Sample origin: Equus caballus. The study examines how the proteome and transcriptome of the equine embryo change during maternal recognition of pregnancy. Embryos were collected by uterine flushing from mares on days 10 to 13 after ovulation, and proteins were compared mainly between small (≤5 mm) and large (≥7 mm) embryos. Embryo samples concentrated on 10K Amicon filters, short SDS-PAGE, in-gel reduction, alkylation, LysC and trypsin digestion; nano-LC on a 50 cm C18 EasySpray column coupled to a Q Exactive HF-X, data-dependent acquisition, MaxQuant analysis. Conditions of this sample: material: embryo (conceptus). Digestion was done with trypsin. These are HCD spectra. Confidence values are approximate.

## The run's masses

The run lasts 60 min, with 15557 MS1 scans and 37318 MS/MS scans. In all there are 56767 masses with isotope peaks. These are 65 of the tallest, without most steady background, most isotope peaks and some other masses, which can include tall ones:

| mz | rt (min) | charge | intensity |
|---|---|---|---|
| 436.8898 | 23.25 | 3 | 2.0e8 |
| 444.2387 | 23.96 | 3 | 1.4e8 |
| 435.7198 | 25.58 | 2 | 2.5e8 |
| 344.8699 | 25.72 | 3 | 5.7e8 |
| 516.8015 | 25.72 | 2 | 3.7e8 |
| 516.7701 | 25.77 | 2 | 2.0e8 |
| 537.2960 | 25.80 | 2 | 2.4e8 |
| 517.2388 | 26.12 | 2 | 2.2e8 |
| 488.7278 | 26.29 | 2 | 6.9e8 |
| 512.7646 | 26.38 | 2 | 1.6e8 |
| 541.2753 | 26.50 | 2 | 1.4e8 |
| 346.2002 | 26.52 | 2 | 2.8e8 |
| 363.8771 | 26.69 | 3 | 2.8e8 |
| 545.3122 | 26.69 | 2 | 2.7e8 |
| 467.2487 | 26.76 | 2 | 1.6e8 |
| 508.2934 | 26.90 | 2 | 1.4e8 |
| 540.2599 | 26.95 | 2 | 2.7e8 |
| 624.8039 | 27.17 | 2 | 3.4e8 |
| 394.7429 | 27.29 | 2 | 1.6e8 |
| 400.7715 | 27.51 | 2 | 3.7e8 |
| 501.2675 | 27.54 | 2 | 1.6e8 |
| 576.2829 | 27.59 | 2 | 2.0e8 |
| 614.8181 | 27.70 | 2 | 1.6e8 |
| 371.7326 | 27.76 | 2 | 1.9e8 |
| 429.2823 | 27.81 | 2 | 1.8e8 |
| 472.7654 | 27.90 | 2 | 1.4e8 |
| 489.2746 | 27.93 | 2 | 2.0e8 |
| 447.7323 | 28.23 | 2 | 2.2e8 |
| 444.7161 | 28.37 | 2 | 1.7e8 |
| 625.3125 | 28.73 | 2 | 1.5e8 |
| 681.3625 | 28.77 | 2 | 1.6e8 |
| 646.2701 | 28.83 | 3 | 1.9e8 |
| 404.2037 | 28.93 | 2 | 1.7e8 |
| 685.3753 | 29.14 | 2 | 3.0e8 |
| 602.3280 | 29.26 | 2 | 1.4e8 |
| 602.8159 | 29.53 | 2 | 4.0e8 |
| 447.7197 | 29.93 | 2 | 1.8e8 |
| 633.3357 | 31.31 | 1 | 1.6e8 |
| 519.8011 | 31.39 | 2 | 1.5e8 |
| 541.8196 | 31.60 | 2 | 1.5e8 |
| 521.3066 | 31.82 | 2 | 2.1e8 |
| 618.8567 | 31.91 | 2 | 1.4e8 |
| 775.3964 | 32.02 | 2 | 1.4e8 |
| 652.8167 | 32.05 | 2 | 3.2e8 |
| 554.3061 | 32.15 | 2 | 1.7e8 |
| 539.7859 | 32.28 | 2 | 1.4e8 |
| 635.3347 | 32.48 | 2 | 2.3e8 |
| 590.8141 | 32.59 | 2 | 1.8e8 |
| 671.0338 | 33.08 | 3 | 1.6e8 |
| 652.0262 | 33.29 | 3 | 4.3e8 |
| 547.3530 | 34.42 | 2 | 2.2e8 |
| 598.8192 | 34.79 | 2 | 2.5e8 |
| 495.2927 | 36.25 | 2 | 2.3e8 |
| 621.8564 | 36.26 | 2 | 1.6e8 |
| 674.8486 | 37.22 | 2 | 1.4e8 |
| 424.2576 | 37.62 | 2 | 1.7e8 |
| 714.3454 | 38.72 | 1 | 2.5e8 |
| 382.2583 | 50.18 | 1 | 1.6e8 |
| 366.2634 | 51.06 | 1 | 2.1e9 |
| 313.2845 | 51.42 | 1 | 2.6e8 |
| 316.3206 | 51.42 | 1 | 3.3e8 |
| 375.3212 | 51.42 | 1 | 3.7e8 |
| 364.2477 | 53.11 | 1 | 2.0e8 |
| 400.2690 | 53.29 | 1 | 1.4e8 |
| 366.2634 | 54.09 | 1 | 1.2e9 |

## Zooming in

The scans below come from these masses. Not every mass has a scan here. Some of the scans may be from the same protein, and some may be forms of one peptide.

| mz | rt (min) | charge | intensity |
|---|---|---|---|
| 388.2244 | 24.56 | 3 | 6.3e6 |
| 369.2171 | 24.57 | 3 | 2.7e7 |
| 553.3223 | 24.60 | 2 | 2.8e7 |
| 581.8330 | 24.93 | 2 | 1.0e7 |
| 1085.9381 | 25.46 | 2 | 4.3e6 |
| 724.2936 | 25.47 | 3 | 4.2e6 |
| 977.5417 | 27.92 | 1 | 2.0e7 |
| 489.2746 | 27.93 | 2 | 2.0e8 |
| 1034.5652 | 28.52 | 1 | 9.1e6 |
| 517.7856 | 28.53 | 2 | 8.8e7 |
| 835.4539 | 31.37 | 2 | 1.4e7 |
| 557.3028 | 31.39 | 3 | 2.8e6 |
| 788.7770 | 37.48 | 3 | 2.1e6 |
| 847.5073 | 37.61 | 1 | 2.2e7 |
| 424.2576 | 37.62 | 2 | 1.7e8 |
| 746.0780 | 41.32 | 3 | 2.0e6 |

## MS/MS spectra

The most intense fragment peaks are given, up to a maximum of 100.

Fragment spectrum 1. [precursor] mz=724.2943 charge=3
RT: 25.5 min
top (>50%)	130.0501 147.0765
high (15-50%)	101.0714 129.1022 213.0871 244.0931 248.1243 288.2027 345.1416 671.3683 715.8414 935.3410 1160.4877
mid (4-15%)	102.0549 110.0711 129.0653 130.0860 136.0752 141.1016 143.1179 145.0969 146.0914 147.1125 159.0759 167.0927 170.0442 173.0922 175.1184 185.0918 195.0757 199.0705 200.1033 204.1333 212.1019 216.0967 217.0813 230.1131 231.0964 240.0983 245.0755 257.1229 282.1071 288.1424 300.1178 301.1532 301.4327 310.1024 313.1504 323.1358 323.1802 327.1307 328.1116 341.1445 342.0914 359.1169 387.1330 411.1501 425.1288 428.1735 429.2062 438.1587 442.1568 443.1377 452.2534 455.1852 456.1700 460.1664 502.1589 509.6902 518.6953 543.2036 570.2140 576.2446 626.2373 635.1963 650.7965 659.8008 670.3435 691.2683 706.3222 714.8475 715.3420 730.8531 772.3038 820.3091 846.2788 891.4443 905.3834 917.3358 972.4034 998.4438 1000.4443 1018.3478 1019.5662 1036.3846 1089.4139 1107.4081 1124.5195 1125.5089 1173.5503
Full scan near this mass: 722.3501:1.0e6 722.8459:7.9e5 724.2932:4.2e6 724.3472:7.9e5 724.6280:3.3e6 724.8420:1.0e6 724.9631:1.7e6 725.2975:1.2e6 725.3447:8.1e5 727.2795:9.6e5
Proposed sequence: TAQQM[+15.9949]DEDTAQQTDQDTTQ
Confidence: 99%
From: Uncharacterized protein (LOC102148236, A0A9L0RG39)
Peak labels: 101.0714 Imm-Q; 102.0549 Imm-E; 129.0653 y1-H2O; 130.0501 y1-NH3; 145.0969 a2; 147.0765 y1; 173.0922 b2; 230.1131 y2-H2O; 231.0964 y2-NH3; 248.1243 y2; 301.1532 b3; 327.1307 int QTD-H2O; 345.1416 int QTD; 359.1169 int DQD; 429.2062 b4; 460.1664 int TDQD; 576.2446 b5; 691.2683 b6; 820.3091 b7; 917.3358 b8-H2O; 935.3410 b8; 1036.3846 b9; 1089.4139 b10-H2O; 1107.4081 b10

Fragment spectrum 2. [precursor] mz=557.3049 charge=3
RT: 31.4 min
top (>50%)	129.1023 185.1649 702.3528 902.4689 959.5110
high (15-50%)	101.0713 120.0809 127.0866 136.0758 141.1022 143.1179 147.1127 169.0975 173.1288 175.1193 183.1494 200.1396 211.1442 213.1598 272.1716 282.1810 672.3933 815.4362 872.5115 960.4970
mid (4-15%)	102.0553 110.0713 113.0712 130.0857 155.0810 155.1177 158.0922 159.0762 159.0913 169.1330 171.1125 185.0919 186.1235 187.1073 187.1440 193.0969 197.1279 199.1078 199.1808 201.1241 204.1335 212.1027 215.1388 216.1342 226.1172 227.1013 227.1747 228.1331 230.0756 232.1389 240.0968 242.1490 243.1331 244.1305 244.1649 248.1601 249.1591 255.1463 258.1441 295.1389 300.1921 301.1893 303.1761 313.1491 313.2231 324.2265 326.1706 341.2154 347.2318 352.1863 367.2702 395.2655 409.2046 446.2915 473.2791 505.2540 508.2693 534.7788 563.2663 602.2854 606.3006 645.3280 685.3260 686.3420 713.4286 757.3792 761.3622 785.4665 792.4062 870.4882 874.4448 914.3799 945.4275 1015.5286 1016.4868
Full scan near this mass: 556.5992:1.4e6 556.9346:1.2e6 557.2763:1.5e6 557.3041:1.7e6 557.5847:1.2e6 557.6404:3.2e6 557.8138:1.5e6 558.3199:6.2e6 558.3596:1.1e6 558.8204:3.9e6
Proposed sequence: APIIIEQTTPTEQTK
Confidence: 90%
From: Uncharacterized protein (LOC102148236, A0A9L0RG39)
Peak labels: 101.0713 Imm-Q; 102.0553 Imm-E; 129.1023 y1-H2O; 130.0857 y1-NH3; 141.1022 a2; 147.1127 y1; 169.0975 b2; 244.1305 y4-H2O²⁺; 248.1601 y2; 282.1810 b3; 352.1863 y6²⁺; 367.2702 a4; 395.2655 b4; 505.2540 y4; 606.3006 y5; 686.3420 y6-NH3; 1016.4868 y9-NH3

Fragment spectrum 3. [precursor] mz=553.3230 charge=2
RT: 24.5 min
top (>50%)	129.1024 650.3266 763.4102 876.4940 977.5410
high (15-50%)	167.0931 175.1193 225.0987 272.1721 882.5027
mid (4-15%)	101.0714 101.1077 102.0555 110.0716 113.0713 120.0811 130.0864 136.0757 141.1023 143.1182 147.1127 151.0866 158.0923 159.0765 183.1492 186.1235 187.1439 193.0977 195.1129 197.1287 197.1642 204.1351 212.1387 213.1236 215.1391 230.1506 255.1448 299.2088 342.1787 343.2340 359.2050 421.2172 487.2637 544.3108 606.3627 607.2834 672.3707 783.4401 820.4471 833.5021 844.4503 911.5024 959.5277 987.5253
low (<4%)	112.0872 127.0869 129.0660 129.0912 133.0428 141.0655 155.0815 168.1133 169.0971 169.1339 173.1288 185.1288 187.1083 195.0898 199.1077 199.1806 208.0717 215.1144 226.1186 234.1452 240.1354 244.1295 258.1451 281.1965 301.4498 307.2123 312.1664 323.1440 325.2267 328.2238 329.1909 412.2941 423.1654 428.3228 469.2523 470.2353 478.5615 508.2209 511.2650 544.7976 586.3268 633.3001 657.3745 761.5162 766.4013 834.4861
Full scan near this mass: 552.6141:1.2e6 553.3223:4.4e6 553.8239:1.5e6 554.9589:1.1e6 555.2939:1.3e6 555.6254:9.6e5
Proposed sequence: KTIIYQSPR
Confidence: 99%
From: Uncharacterized protein (LOC102148236, A0A9L0RG39)
Peak labels: 101.0714 Imm-Q; 101.1077 a1; 112.0872 Imm-R-NH3; 136.0757 Imm-Y; 158.0923 y1-NH3; 175.1193 y1; 187.1439 int TI-CO; 197.1287 int TI-H2O; 212.1387 b2-H2O; 213.1236 b2-NH3; 215.1391 int TI; 230.1506 b2; 255.1448 y2-NH3; 272.1721 y2; 325.2267 b3-H2O; 328.2238 int TII; 342.1787 y3-NH3; 343.2340 b3; 359.2050 y3; 469.2523 y4-H2O; 470.2353 y4-NH3; 487.2637 y4; 633.3001 y5-NH3; 650.3266 y5; 763.4102 y6; 876.4940 y7; 959.5277 y8-H2O; 977.5410 y8

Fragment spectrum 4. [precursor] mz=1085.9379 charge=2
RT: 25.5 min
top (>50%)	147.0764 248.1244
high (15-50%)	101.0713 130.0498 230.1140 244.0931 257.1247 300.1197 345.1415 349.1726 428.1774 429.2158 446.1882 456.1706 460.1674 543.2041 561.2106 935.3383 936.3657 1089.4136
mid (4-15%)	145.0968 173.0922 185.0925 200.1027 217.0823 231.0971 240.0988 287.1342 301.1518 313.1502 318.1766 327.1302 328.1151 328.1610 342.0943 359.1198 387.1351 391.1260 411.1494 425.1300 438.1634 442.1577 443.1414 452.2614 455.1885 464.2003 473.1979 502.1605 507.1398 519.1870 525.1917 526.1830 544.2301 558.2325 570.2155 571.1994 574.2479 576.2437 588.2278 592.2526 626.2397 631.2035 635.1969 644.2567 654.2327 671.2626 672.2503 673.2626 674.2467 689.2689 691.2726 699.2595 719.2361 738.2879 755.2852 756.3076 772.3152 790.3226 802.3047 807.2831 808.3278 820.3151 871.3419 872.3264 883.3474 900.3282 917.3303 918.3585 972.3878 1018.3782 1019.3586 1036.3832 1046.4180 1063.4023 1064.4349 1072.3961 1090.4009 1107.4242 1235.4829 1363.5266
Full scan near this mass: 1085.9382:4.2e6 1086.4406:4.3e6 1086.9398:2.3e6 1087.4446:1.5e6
The same neutral mass as scan 1, at another charge and at about the same time. The peaks in common include scan 1's b5, b6, b7, b8, b9, b10, y1 and y2.
Proposed sequence: TAQQM[+15.9949]DEDTAQQTDQDTTQ
Confidence: 99%
From: Uncharacterized protein (LOC102148236, A0A9L0RG39)
Peak labels: 101.0713 Imm-Q; 130.0498 y1-NH3; 145.0968 a2; 147.0764 y1; 173.0922 b2; 200.1027 int AQ; 217.0823 int DT; 230.1140 y2-H2O; 231.0971 y2-NH3; 244.0931 int DQ; 248.1244 y2; 257.1247 int QQ; 301.1518 b3; 327.1302 int QTD-H2O; 328.1610 int AQQ; 345.1415 int QTD; 349.1726 y3; 359.1198 int DQD; 391.1260 int QM[+15.9949]D; 429.2158 b4; 446.1882 y4-H2O; 460.1674 int TDQD; 464.2003 y4; 473.1979 int QQTD; 507.1398 int M[+15.9949]DED; 519.1870 int QQM[+15.9949]D; 558.2325 b5-H2O; 574.2479 y5-H2O; 576.2437 b5; 592.2526 y5; 673.2626 b6-H2O; 674.2467 b6-NH3; 689.2689 y6-H2O; 691.2726 b6; 790.3226 y7-H2O; 802.3047 b7-H2O; 808.3278 y7; 820.3151 b7; 871.3419 b8-CH4SO; 917.3303 b8-H2O; 935.3383 b8; 972.3878 b9-CH4SO; 1018.3782 b9-H2O; 1019.3586 b9-NH3; 1036.3832 b9; 1064.4349 y9; 1089.4136 b10-H2O; 1090.4009 b10-NH3; 1107.4242 b10; 1235.4829 b11; 1363.5266 b12

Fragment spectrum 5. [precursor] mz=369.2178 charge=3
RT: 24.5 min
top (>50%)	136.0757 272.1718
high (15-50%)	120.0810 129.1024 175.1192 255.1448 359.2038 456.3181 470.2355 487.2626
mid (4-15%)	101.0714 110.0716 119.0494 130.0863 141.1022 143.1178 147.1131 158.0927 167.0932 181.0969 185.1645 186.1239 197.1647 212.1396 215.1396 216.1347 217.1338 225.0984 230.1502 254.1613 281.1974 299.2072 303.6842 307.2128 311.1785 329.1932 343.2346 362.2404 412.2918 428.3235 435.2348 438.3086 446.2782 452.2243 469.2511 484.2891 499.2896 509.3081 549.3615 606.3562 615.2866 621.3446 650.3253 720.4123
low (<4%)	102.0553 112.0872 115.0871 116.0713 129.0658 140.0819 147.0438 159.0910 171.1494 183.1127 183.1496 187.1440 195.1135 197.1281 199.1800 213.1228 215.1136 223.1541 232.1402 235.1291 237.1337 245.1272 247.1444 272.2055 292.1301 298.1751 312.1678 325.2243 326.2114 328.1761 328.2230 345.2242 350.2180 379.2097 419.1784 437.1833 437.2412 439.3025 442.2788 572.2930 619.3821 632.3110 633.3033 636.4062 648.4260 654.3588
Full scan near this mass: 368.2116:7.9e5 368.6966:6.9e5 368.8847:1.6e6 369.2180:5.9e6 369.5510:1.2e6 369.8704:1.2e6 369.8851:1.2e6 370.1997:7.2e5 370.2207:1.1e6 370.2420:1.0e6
The same neutral mass as scan 3, in a different charge state and at about the same time. Recurring here: that scan's b2, b3, y1, y2, y3, y4 and y5.
Proposed sequence: KTIIYQSPR
Confidence: 99%
From: Uncharacterized protein (LOC102148236, A0A9L0RG39)
Peak labels: 101.0714 Imm-Q; 112.0872 Imm-R-NH3; 136.0757 Imm-Y; 158.0927 y1-NH3; 175.1192 y1; 187.1440 int TI-CO; 197.1281 int TI-H2O; 212.1396 b2-H2O; 213.1228 b2-NH3; 215.1396 int TI; 230.1502 b2; 235.1291 y4-H2O²⁺; 254.1613 y2-H2O; 255.1448 y2-NH3; 272.1718 y2; 292.1301 int YQ; 325.2243 b3-H2O; 326.2114 b3-NH3; 328.2230 int TII; 343.2346 b3; 359.2038 y3; 428.3235 a4; 438.3086 b4-H2O; 456.3181 b4; 469.2511 y4-H2O; 470.2355 y4-NH3; 487.2626 y4; 619.3821 b5; 632.3110 y5-H2O; 633.3033 y5-NH3; 650.3253 y5

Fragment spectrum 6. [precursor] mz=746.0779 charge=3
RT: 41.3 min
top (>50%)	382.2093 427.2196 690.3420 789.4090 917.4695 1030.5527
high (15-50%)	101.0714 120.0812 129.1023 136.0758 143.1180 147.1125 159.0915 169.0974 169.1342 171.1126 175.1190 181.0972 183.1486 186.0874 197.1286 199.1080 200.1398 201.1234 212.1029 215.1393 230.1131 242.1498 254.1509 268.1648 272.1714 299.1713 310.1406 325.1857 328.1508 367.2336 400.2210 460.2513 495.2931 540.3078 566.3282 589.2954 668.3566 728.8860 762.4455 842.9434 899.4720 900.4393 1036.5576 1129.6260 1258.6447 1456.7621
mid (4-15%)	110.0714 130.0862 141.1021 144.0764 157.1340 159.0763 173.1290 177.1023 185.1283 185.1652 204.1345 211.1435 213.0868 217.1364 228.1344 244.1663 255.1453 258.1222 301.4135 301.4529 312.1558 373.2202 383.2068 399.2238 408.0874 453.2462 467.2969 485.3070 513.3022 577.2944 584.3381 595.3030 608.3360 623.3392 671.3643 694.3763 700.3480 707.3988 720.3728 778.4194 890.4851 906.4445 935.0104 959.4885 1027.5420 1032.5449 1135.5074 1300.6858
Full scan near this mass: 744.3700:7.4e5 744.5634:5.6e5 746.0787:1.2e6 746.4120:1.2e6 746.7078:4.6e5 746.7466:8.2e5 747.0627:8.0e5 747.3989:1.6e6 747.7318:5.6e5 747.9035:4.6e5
Proposed sequence: GIQTIAPVPTEVIQVTESTPR
Confidence: 99%
From: Uncharacterized protein (LOC102148236, A0A9L0RG39)
Peak labels: 101.0714 Imm-Q; 141.1021 int AP-CO; 143.1180 a2; 157.1340 int IA-CO; 169.0974 int AP; 169.1342 int PV-CO; 171.1126 b2; 173.1290 int VT-CO; 175.1190 y1; 181.0972 int PT-H2O; 185.1283 int IA; 197.1286 int PV; 199.1080 int PT; 200.1398 int QV-CO; 201.1234 int VT; 212.1029 int QT-H2O; 215.1393 int TI; 228.1344 int QV; 230.1131 int QT; 242.1498 int IQ; 255.1453 y2-NH3; 268.1648 int APV; 272.1714 y2; 299.1713 b3; 310.1406 int PTE-H2O; 328.1508 int PTE; 373.2202 y3; 382.2093 b4-H2O; 400.2210 b4; 427.2196 int VPTE; 460.2513 y4; 485.3070 a5; 495.2931 b5-H2O; 513.3022 b5; 566.3282 b6-H2O; 584.3381 b6; 589.2954 y5; 623.3392 int PVPTEV; 668.3566 int PTEVIQ; 690.3420 y6; 720.3728 y13-NH3²⁺; 728.8860 y13²⁺; 762.4455 b8-H2O; 778.4194 y14²⁺; 789.4090 y7; 900.4393 y8-NH3; 917.4695 y8; 1030.5527 y9; 1129.6260 y10; 1456.7621 y13

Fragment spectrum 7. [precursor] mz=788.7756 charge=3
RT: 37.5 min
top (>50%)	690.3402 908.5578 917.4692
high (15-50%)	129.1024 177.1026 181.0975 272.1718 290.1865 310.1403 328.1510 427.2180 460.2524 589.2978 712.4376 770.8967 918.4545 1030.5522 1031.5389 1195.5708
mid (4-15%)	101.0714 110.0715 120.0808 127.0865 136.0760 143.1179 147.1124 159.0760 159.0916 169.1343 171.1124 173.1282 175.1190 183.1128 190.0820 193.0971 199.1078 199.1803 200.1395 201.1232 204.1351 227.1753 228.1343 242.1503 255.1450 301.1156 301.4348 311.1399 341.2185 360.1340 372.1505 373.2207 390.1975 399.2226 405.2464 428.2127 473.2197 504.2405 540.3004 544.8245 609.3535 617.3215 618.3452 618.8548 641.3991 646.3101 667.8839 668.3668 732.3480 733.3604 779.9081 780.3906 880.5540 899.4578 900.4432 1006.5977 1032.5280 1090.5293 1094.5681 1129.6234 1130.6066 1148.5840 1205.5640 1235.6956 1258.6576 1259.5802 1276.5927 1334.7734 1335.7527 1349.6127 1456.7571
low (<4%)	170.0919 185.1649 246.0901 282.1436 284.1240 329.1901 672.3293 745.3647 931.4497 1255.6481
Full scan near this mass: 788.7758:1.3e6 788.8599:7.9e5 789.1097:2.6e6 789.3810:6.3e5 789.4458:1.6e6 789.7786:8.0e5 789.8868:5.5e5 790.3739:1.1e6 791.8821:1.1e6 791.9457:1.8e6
Against scan 6, the neutral mass is about 128.09 Da heavier. The peaks in common include scan 6's y3, y4, y5, y6, y8, y9, y10 and y13. Shifted by that mass: that scan's b5 to 641.3991 (b6 here), b6 to 712.4376 (b7 here).
Proposed sequence: KGIQTIAPVPTEVIQVTESTPR
Confidence: 99%
From: Uncharacterized protein (LOC102148236, A0A9L0RG39)
Peak labels: 101.0714 Imm-Q; 143.1179 int GI-CO; 171.1124 int GI; 173.1282 int VT-CO; 175.1190 y1; 181.0975 int PT-H2O; 183.1128 int VT-H2O; 199.1078 int PT; 200.1395 int QV-CO; 201.1232 int VT; 228.1343 int QV; 242.1503 int IQ; 255.1450 y2-NH3; 272.1718 y2; 310.1403 int PTE-H2O; 328.1510 int PTE; 341.2185 int VIQ; 373.2207 y3; 405.2464 b8²⁺; 427.2180 int VPTE; 460.2524 y4; 540.3004 int PTEVI; 544.8245 b11-H2O²⁺; 589.2978 y5; 609.3535 b12-H2O²⁺; 618.3452 b12²⁺; 641.3991 b6; 667.8839 b13²⁺; 672.3293 y6-H2O; 690.3402 y6; 712.4376 b7; 899.4578 y8-H2O; 900.4432 y8-NH3; 908.5578 b9; 917.4692 y8; 1030.5522 y9; 1129.6234 y10; 1235.6956 b12; 1258.6576 y11; 1334.7734 b13; 1456.7571 y13

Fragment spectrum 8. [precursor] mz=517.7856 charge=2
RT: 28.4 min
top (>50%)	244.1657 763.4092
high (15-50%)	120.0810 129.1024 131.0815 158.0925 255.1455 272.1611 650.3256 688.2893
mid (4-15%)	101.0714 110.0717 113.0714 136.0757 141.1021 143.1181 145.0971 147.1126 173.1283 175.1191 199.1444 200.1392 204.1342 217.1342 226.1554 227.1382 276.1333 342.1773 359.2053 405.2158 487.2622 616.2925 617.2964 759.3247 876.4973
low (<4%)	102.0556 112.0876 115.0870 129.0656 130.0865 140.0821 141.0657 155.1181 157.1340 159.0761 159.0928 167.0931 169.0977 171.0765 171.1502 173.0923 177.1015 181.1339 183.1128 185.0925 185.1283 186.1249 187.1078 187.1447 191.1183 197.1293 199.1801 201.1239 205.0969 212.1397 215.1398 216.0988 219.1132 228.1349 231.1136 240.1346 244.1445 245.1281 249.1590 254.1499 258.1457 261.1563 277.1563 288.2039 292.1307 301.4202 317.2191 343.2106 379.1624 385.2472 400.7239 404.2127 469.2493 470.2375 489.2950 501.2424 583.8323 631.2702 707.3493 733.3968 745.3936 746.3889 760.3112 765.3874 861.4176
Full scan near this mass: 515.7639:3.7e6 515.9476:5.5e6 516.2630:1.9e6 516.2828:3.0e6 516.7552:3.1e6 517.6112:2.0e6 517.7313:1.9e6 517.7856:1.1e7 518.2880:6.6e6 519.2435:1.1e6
Compared with scan 3, this peptide measures about 71.07 Da lighter. Shared peaks include that scan's y1, y3, y4, y5 and y7. Shifted by that mass: scan 3's b2 to 159.0761 (b1 here), b3 to 272.1611 (b2 here).
Proposed sequence: [+57.0215]-TIIYQSPR
Confidence: 85%
From: Uncharacterized protein (LOC102148236, A0A9L0RG39)
Peak labels: 101.0714 Imm-Q; 112.0876 Imm-R-NH3; 131.0815 a1; 136.0757 Imm-Y; 158.0925 y1-NH3; 159.0761 b1; 175.1191 y1; 185.0925 int SP; 216.0988 int QS; 244.1657 a2; 249.1590 int IY-CO; 254.1499 b2-H2O; 255.1455 y2-NH3; 272.1611 b2; 277.1563 int IY; 292.1307 int YQ; 342.1773 y3-NH3; 359.2053 y3; 379.1624 int YQS; 385.2472 b3; 405.2158 int IYQ; 469.2493 y4-H2O; 470.2375 y4-NH3; 487.2622 y4; 650.3256 y5; 745.3936 b6-H2O; 746.3889 y6-NH3; 763.4092 b6; 876.4973 y7

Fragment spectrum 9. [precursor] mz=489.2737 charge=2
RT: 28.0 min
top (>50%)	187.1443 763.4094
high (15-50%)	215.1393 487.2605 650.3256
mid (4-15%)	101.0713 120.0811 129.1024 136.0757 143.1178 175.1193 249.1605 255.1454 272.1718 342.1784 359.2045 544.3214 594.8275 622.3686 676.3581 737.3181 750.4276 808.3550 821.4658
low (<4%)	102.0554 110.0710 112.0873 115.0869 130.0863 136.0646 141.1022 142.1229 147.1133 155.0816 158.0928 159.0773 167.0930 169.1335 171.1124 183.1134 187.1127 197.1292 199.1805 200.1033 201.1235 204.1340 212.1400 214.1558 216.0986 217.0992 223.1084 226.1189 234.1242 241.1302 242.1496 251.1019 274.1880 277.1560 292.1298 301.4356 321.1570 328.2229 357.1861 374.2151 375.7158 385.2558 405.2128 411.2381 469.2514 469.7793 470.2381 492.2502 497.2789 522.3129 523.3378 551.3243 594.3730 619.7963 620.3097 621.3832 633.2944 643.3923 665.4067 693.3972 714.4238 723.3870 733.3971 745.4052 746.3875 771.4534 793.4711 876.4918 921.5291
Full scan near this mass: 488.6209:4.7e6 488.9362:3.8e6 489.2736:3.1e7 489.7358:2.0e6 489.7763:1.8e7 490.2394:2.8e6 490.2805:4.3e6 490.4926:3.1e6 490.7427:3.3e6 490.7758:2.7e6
Compared with scan 8, this peptide measures about 57.02 Da lighter. The peaks in common include that scan's y1, y3, y4, y5 and y7. Moved by the same mass: scan 8's b2 to 215.1393, b3 to 328.2229.
Proposed sequence: TIIYQSPR
Confidence: 99%
From: Uncharacterized protein (LOC102148236, A0A9L0RG39)
Peak labels: 101.0713 Imm-Q; 112.0873 Imm-R-NH3; 136.0757 Imm-Y; 158.0928 y1-NH3; 175.1193 y1; 187.1443 a2; 197.1292 b2-H2O; 215.1393 b2; 216.0986 int QS; 249.1605 int IY-CO; 255.1454 y2-NH3; 272.1718 y2; 277.1560 int IY; 292.1298 int YQ; 328.2229 b3; 342.1784 y3-NH3; 359.2045 y3; 405.2128 int IYQ; 469.2514 y4-H2O; 470.2381 y4-NH3; 487.2605 y4; 633.2944 y5-NH3; 650.3256 y5; 745.4052 y6-H2O; 746.3875 y6-NH3; 763.4094 y6; 876.4918 y7
Likely also present: TRPPVAAGAVGLAQR [z=3] - 374.2151 y3; 544.3214 y5; 622.3686 b6; 643.3923 y6; 714.4238 y7; 750.4276 b8; 821.4658 b9

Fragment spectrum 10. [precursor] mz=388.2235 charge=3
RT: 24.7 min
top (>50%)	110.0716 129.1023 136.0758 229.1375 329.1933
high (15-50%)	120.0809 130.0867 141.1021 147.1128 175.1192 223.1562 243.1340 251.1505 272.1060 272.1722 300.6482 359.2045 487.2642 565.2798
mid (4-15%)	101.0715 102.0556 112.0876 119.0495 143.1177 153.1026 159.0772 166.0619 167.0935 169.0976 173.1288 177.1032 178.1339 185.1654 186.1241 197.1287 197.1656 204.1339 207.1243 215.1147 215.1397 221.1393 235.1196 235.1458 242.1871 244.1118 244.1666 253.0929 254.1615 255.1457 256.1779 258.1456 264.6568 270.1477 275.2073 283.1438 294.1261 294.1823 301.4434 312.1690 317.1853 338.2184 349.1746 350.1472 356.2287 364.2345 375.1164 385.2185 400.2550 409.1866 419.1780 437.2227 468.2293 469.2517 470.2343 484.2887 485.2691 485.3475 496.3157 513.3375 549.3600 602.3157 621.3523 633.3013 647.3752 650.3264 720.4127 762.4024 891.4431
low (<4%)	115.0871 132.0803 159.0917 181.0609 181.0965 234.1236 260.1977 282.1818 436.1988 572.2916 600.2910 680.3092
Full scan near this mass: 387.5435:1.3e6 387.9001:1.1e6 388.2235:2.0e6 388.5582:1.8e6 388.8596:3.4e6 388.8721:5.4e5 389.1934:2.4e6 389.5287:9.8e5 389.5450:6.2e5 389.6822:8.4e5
Compared with scan 5, this peptide measures about 57.02 Da heavier. Shared peaks include scan 5's y1, y2, y3, y4 and y5. Moved by the same mass: that scan's b3 to 400.2550, b4 to 513.3375.
Proposed sequence: [+57.0215]-KTIIYQSPR
Confidence: 50%
Alternatives: K[+57.0215]TIIYQSPR (30%)
From: Uncharacterized protein (LOC102148236, A0A9L0RG39), if the peptide is right
Peak labels (best match): 101.0715 Imm-Q; 112.0876 Imm-R-NH3; 136.0758 Imm-Y; 175.1192 y1; 186.1241 b1; 254.1615 y2-H2O; 255.1457 y2-NH3; 270.1477 b2-NH3; 272.1722 y2; 359.2045 y3; 400.2550 b3; 469.2517 y4-H2O; 470.2343 y4-NH3; 485.3475 a4; 487.2642 y4; 496.3157 b4-NH3; 513.3375 b4; 633.3013 y5-NH3; 650.3264 y5

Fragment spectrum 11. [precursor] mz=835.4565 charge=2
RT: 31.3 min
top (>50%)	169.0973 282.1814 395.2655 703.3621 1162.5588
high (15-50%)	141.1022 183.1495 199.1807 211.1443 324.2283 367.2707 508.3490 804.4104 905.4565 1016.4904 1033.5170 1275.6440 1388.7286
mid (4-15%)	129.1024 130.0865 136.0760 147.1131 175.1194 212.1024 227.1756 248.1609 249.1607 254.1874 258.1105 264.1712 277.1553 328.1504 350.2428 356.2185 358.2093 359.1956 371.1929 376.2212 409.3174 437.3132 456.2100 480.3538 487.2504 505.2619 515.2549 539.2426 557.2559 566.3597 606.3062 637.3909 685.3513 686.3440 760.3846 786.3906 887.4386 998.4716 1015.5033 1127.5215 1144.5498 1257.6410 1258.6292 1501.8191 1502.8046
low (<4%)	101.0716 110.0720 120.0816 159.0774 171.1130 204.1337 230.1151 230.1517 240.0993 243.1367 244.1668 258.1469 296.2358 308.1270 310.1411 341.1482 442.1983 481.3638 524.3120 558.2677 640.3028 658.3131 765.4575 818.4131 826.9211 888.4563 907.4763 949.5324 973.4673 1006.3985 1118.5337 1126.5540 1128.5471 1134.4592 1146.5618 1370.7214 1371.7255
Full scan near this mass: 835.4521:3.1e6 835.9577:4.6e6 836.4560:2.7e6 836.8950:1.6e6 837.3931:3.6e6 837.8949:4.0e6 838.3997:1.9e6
Same neutral mass as scan 2, in a different charge state and at about the same time. Shared peaks include scan 2's b2, b3, b4, y1, y2, y4 and y5.
Proposed sequence: APIIIEQTTPTEQTK
Confidence: 99%
From: Uncharacterized protein (LOC102148236, A0A9L0RG39)
Peak labels: 101.0716 Imm-Q; 129.1024 y1-H2O; 130.0865 y1-NH3; 141.1022 a2; 147.1131 y1; 169.0973 b2; 183.1495 int PI-CO; 199.1807 int II-CO; 211.1443 int PI; 212.1024 int QT-H2O; 227.1756 int II; 230.1151 int QT; 230.1517 y2-H2O; 240.0993 int EQ-H2O; 248.1609 y2; 254.1874 a3; 258.1105 int EQ; 264.1712 b3-H2O; 282.1814 b3; 310.1411 int PTE-H2O; 324.2283 int PII; 328.1504 int PTE; 356.2185 int IIE; 358.2093 y3-H2O; 359.1956 y3-NH3; 367.2707 a4; 371.1929 int IEQ; 376.2212 y3; 395.2655 b4; 437.3132 int PIII; 456.2100 int PTEQ; 480.3538 a5; 487.2504 y4-H2O; 505.2619 y4; 508.3490 b5; 557.2559 int PTEQT; 606.3062 y5; 637.3909 b6; 685.3513 y6-H2O; 703.3621 y6; 765.4575 b7; 804.4104 y7; 905.4565 y8; 949.5324 b9-H2O; 1015.5033 y9-H2O; 1016.4904 y9-NH3; 1033.5170 y9; 1144.5498 y10-H2O; 1162.5588 y10; 1257.6410 y11-H2O; 1275.6440 y11; 1370.7214 y12-H2O; 1371.7255 y12-H2O M+1; 1388.7286 y12; 1501.8191 y13

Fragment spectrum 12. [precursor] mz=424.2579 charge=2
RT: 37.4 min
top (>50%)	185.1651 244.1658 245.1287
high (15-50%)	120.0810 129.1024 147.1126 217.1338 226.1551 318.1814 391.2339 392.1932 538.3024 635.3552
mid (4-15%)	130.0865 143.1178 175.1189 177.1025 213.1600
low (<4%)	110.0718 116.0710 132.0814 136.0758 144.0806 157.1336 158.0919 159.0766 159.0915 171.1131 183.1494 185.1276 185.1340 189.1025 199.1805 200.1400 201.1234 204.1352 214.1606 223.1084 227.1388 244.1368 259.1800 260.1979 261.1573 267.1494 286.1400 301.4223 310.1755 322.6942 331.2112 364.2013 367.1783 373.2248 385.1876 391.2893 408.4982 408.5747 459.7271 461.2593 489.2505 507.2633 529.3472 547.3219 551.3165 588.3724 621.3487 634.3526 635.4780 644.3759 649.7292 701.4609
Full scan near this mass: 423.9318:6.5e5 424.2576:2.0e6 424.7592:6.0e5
Proposed sequence: VIPFFPK
Confidence: 95%
From: Uncharacterized protein (LOC102148236, A0A9L0RG39)
Peak labels: 120.0810 Imm-F; 129.1024 y1-H2O; 130.0865 y1-NH3; 147.1126 y1; 185.1651 a2; 213.1600 b2; 217.1338 int PF-CO; 226.1551 y2-H2O; 227.1388 y2-NH3; 244.1658 y2; 245.1287 int PF; 318.1814 y5²⁺; 373.2248 y3-H2O; 391.2339 y3; 489.2505 int PFFP; 538.3024 y4; 635.3552 y5

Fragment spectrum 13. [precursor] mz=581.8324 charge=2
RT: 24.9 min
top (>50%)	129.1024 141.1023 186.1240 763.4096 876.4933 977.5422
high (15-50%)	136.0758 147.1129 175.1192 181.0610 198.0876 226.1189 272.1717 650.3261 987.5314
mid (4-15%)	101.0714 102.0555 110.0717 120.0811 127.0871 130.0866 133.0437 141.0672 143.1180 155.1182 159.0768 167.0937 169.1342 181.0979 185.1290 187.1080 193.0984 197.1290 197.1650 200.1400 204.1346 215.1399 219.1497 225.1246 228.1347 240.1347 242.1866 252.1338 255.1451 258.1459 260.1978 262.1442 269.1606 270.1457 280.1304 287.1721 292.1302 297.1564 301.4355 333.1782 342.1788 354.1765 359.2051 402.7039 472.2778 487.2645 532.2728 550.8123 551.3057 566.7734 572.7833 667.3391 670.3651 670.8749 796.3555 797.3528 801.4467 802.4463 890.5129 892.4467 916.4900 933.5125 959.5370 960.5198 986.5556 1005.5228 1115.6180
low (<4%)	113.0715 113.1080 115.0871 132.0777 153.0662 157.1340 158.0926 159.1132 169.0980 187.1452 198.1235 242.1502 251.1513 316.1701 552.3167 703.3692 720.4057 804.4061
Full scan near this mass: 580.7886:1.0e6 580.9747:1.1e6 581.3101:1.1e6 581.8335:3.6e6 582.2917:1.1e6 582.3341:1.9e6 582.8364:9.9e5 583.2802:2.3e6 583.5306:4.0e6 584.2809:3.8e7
Against scan 5, the neutral mass is about 57.02 Da heavier. The peaks in common include that scan's y1, y2, y3, y4 and y5. Moved by the same mass: scan 5's b2 to 287.1721.
Proposed sequence: [+57.0215]-KTIIYQSPR
Confidence: 70%
Alternatives: K[+57.0215]TIIYQSPR (20%)
From: Uncharacterized protein (LOC102148236, A0A9L0RG39)
Peak labels (best match): 101.0714 Imm-Q; 136.0758 Imm-Y; 158.0926 y1-NH3; 175.1192 y1; 186.1240 b1; 187.1452 int TI-CO; 197.1290 int TI-H2O; 215.1399 int TI; 255.1451 y2-NH3; 269.1606 b2-H2O; 270.1457 b2-NH3; 272.1717 y2; 287.1721 b2; 292.1302 int YQ; 342.1788 y3-NH3; 359.2051 y3; 487.2645 y4; 650.3261 y5; 763.4096 y6; 876.4933 y7; 959.5370 y8-H2O; 960.5198 y8-NH3; 977.5422 y8

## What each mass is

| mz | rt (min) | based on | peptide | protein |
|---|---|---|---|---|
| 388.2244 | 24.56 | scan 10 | [+57.0215]-KTIIYQSPR (uncertain) | Uncharacterized protein (A0A9L0RG39), if the peptide is right |
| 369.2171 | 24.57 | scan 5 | KTIIYQSPR | Uncharacterized protein (A0A9L0RG39) |
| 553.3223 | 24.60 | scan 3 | KTIIYQSPR | Uncharacterized protein (A0A9L0RG39) |
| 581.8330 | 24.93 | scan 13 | [+57.0215]-KTIIYQSPR (site uncertain) | Uncharacterized protein (A0A9L0RG39) |
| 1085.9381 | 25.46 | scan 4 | TAQQM[+15.9949]DEDTAQQTDQDTTQ | Uncharacterized protein (A0A9L0RG39) |
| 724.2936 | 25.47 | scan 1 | TAQQM[+15.9949]DEDTAQQTDQDTTQ | Uncharacterized protein (A0A9L0RG39) |
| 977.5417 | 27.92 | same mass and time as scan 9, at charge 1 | TIIYQSPR | Uncharacterized protein (A0A9L0RG39) |
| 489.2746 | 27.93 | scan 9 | TIIYQSPR | Uncharacterized protein (A0A9L0RG39) |
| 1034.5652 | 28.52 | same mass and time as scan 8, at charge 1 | [+57.0215]-TIIYQSPR | Uncharacterized protein (A0A9L0RG39) |
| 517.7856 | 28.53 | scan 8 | [+57.0215]-TIIYQSPR | Uncharacterized protein (A0A9L0RG39) |
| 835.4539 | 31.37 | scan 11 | APIIIEQTTPTEQTK | Uncharacterized protein (A0A9L0RG39) |
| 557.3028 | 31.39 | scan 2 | APIIIEQTTPTEQTK | Uncharacterized protein (A0A9L0RG39) |
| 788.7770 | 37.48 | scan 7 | KGIQTIAPVPTEVIQVTESTPR | Uncharacterized protein (A0A9L0RG39) |
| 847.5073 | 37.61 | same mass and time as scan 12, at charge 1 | VIPFFPK | Uncharacterized protein (A0A9L0RG39) |
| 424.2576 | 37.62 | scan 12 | VIPFFPK | Uncharacterized protein (A0A9L0RG39) |
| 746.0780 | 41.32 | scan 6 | GIQTIAPVPTEVIQVTESTPR | Uncharacterized protein (A0A9L0RG39) |

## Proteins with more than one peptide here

- Scans 1, 2, 3, 4, 5, 6, 7, 8, 9, 11, 12 and 13: 7 peptides of Uncharacterized protein (LOC102148236, A0A9L0RG39). These scans cover residues 189-232, 362-370 and 376-394 of its 394 residues. Scan 10 may belong here too.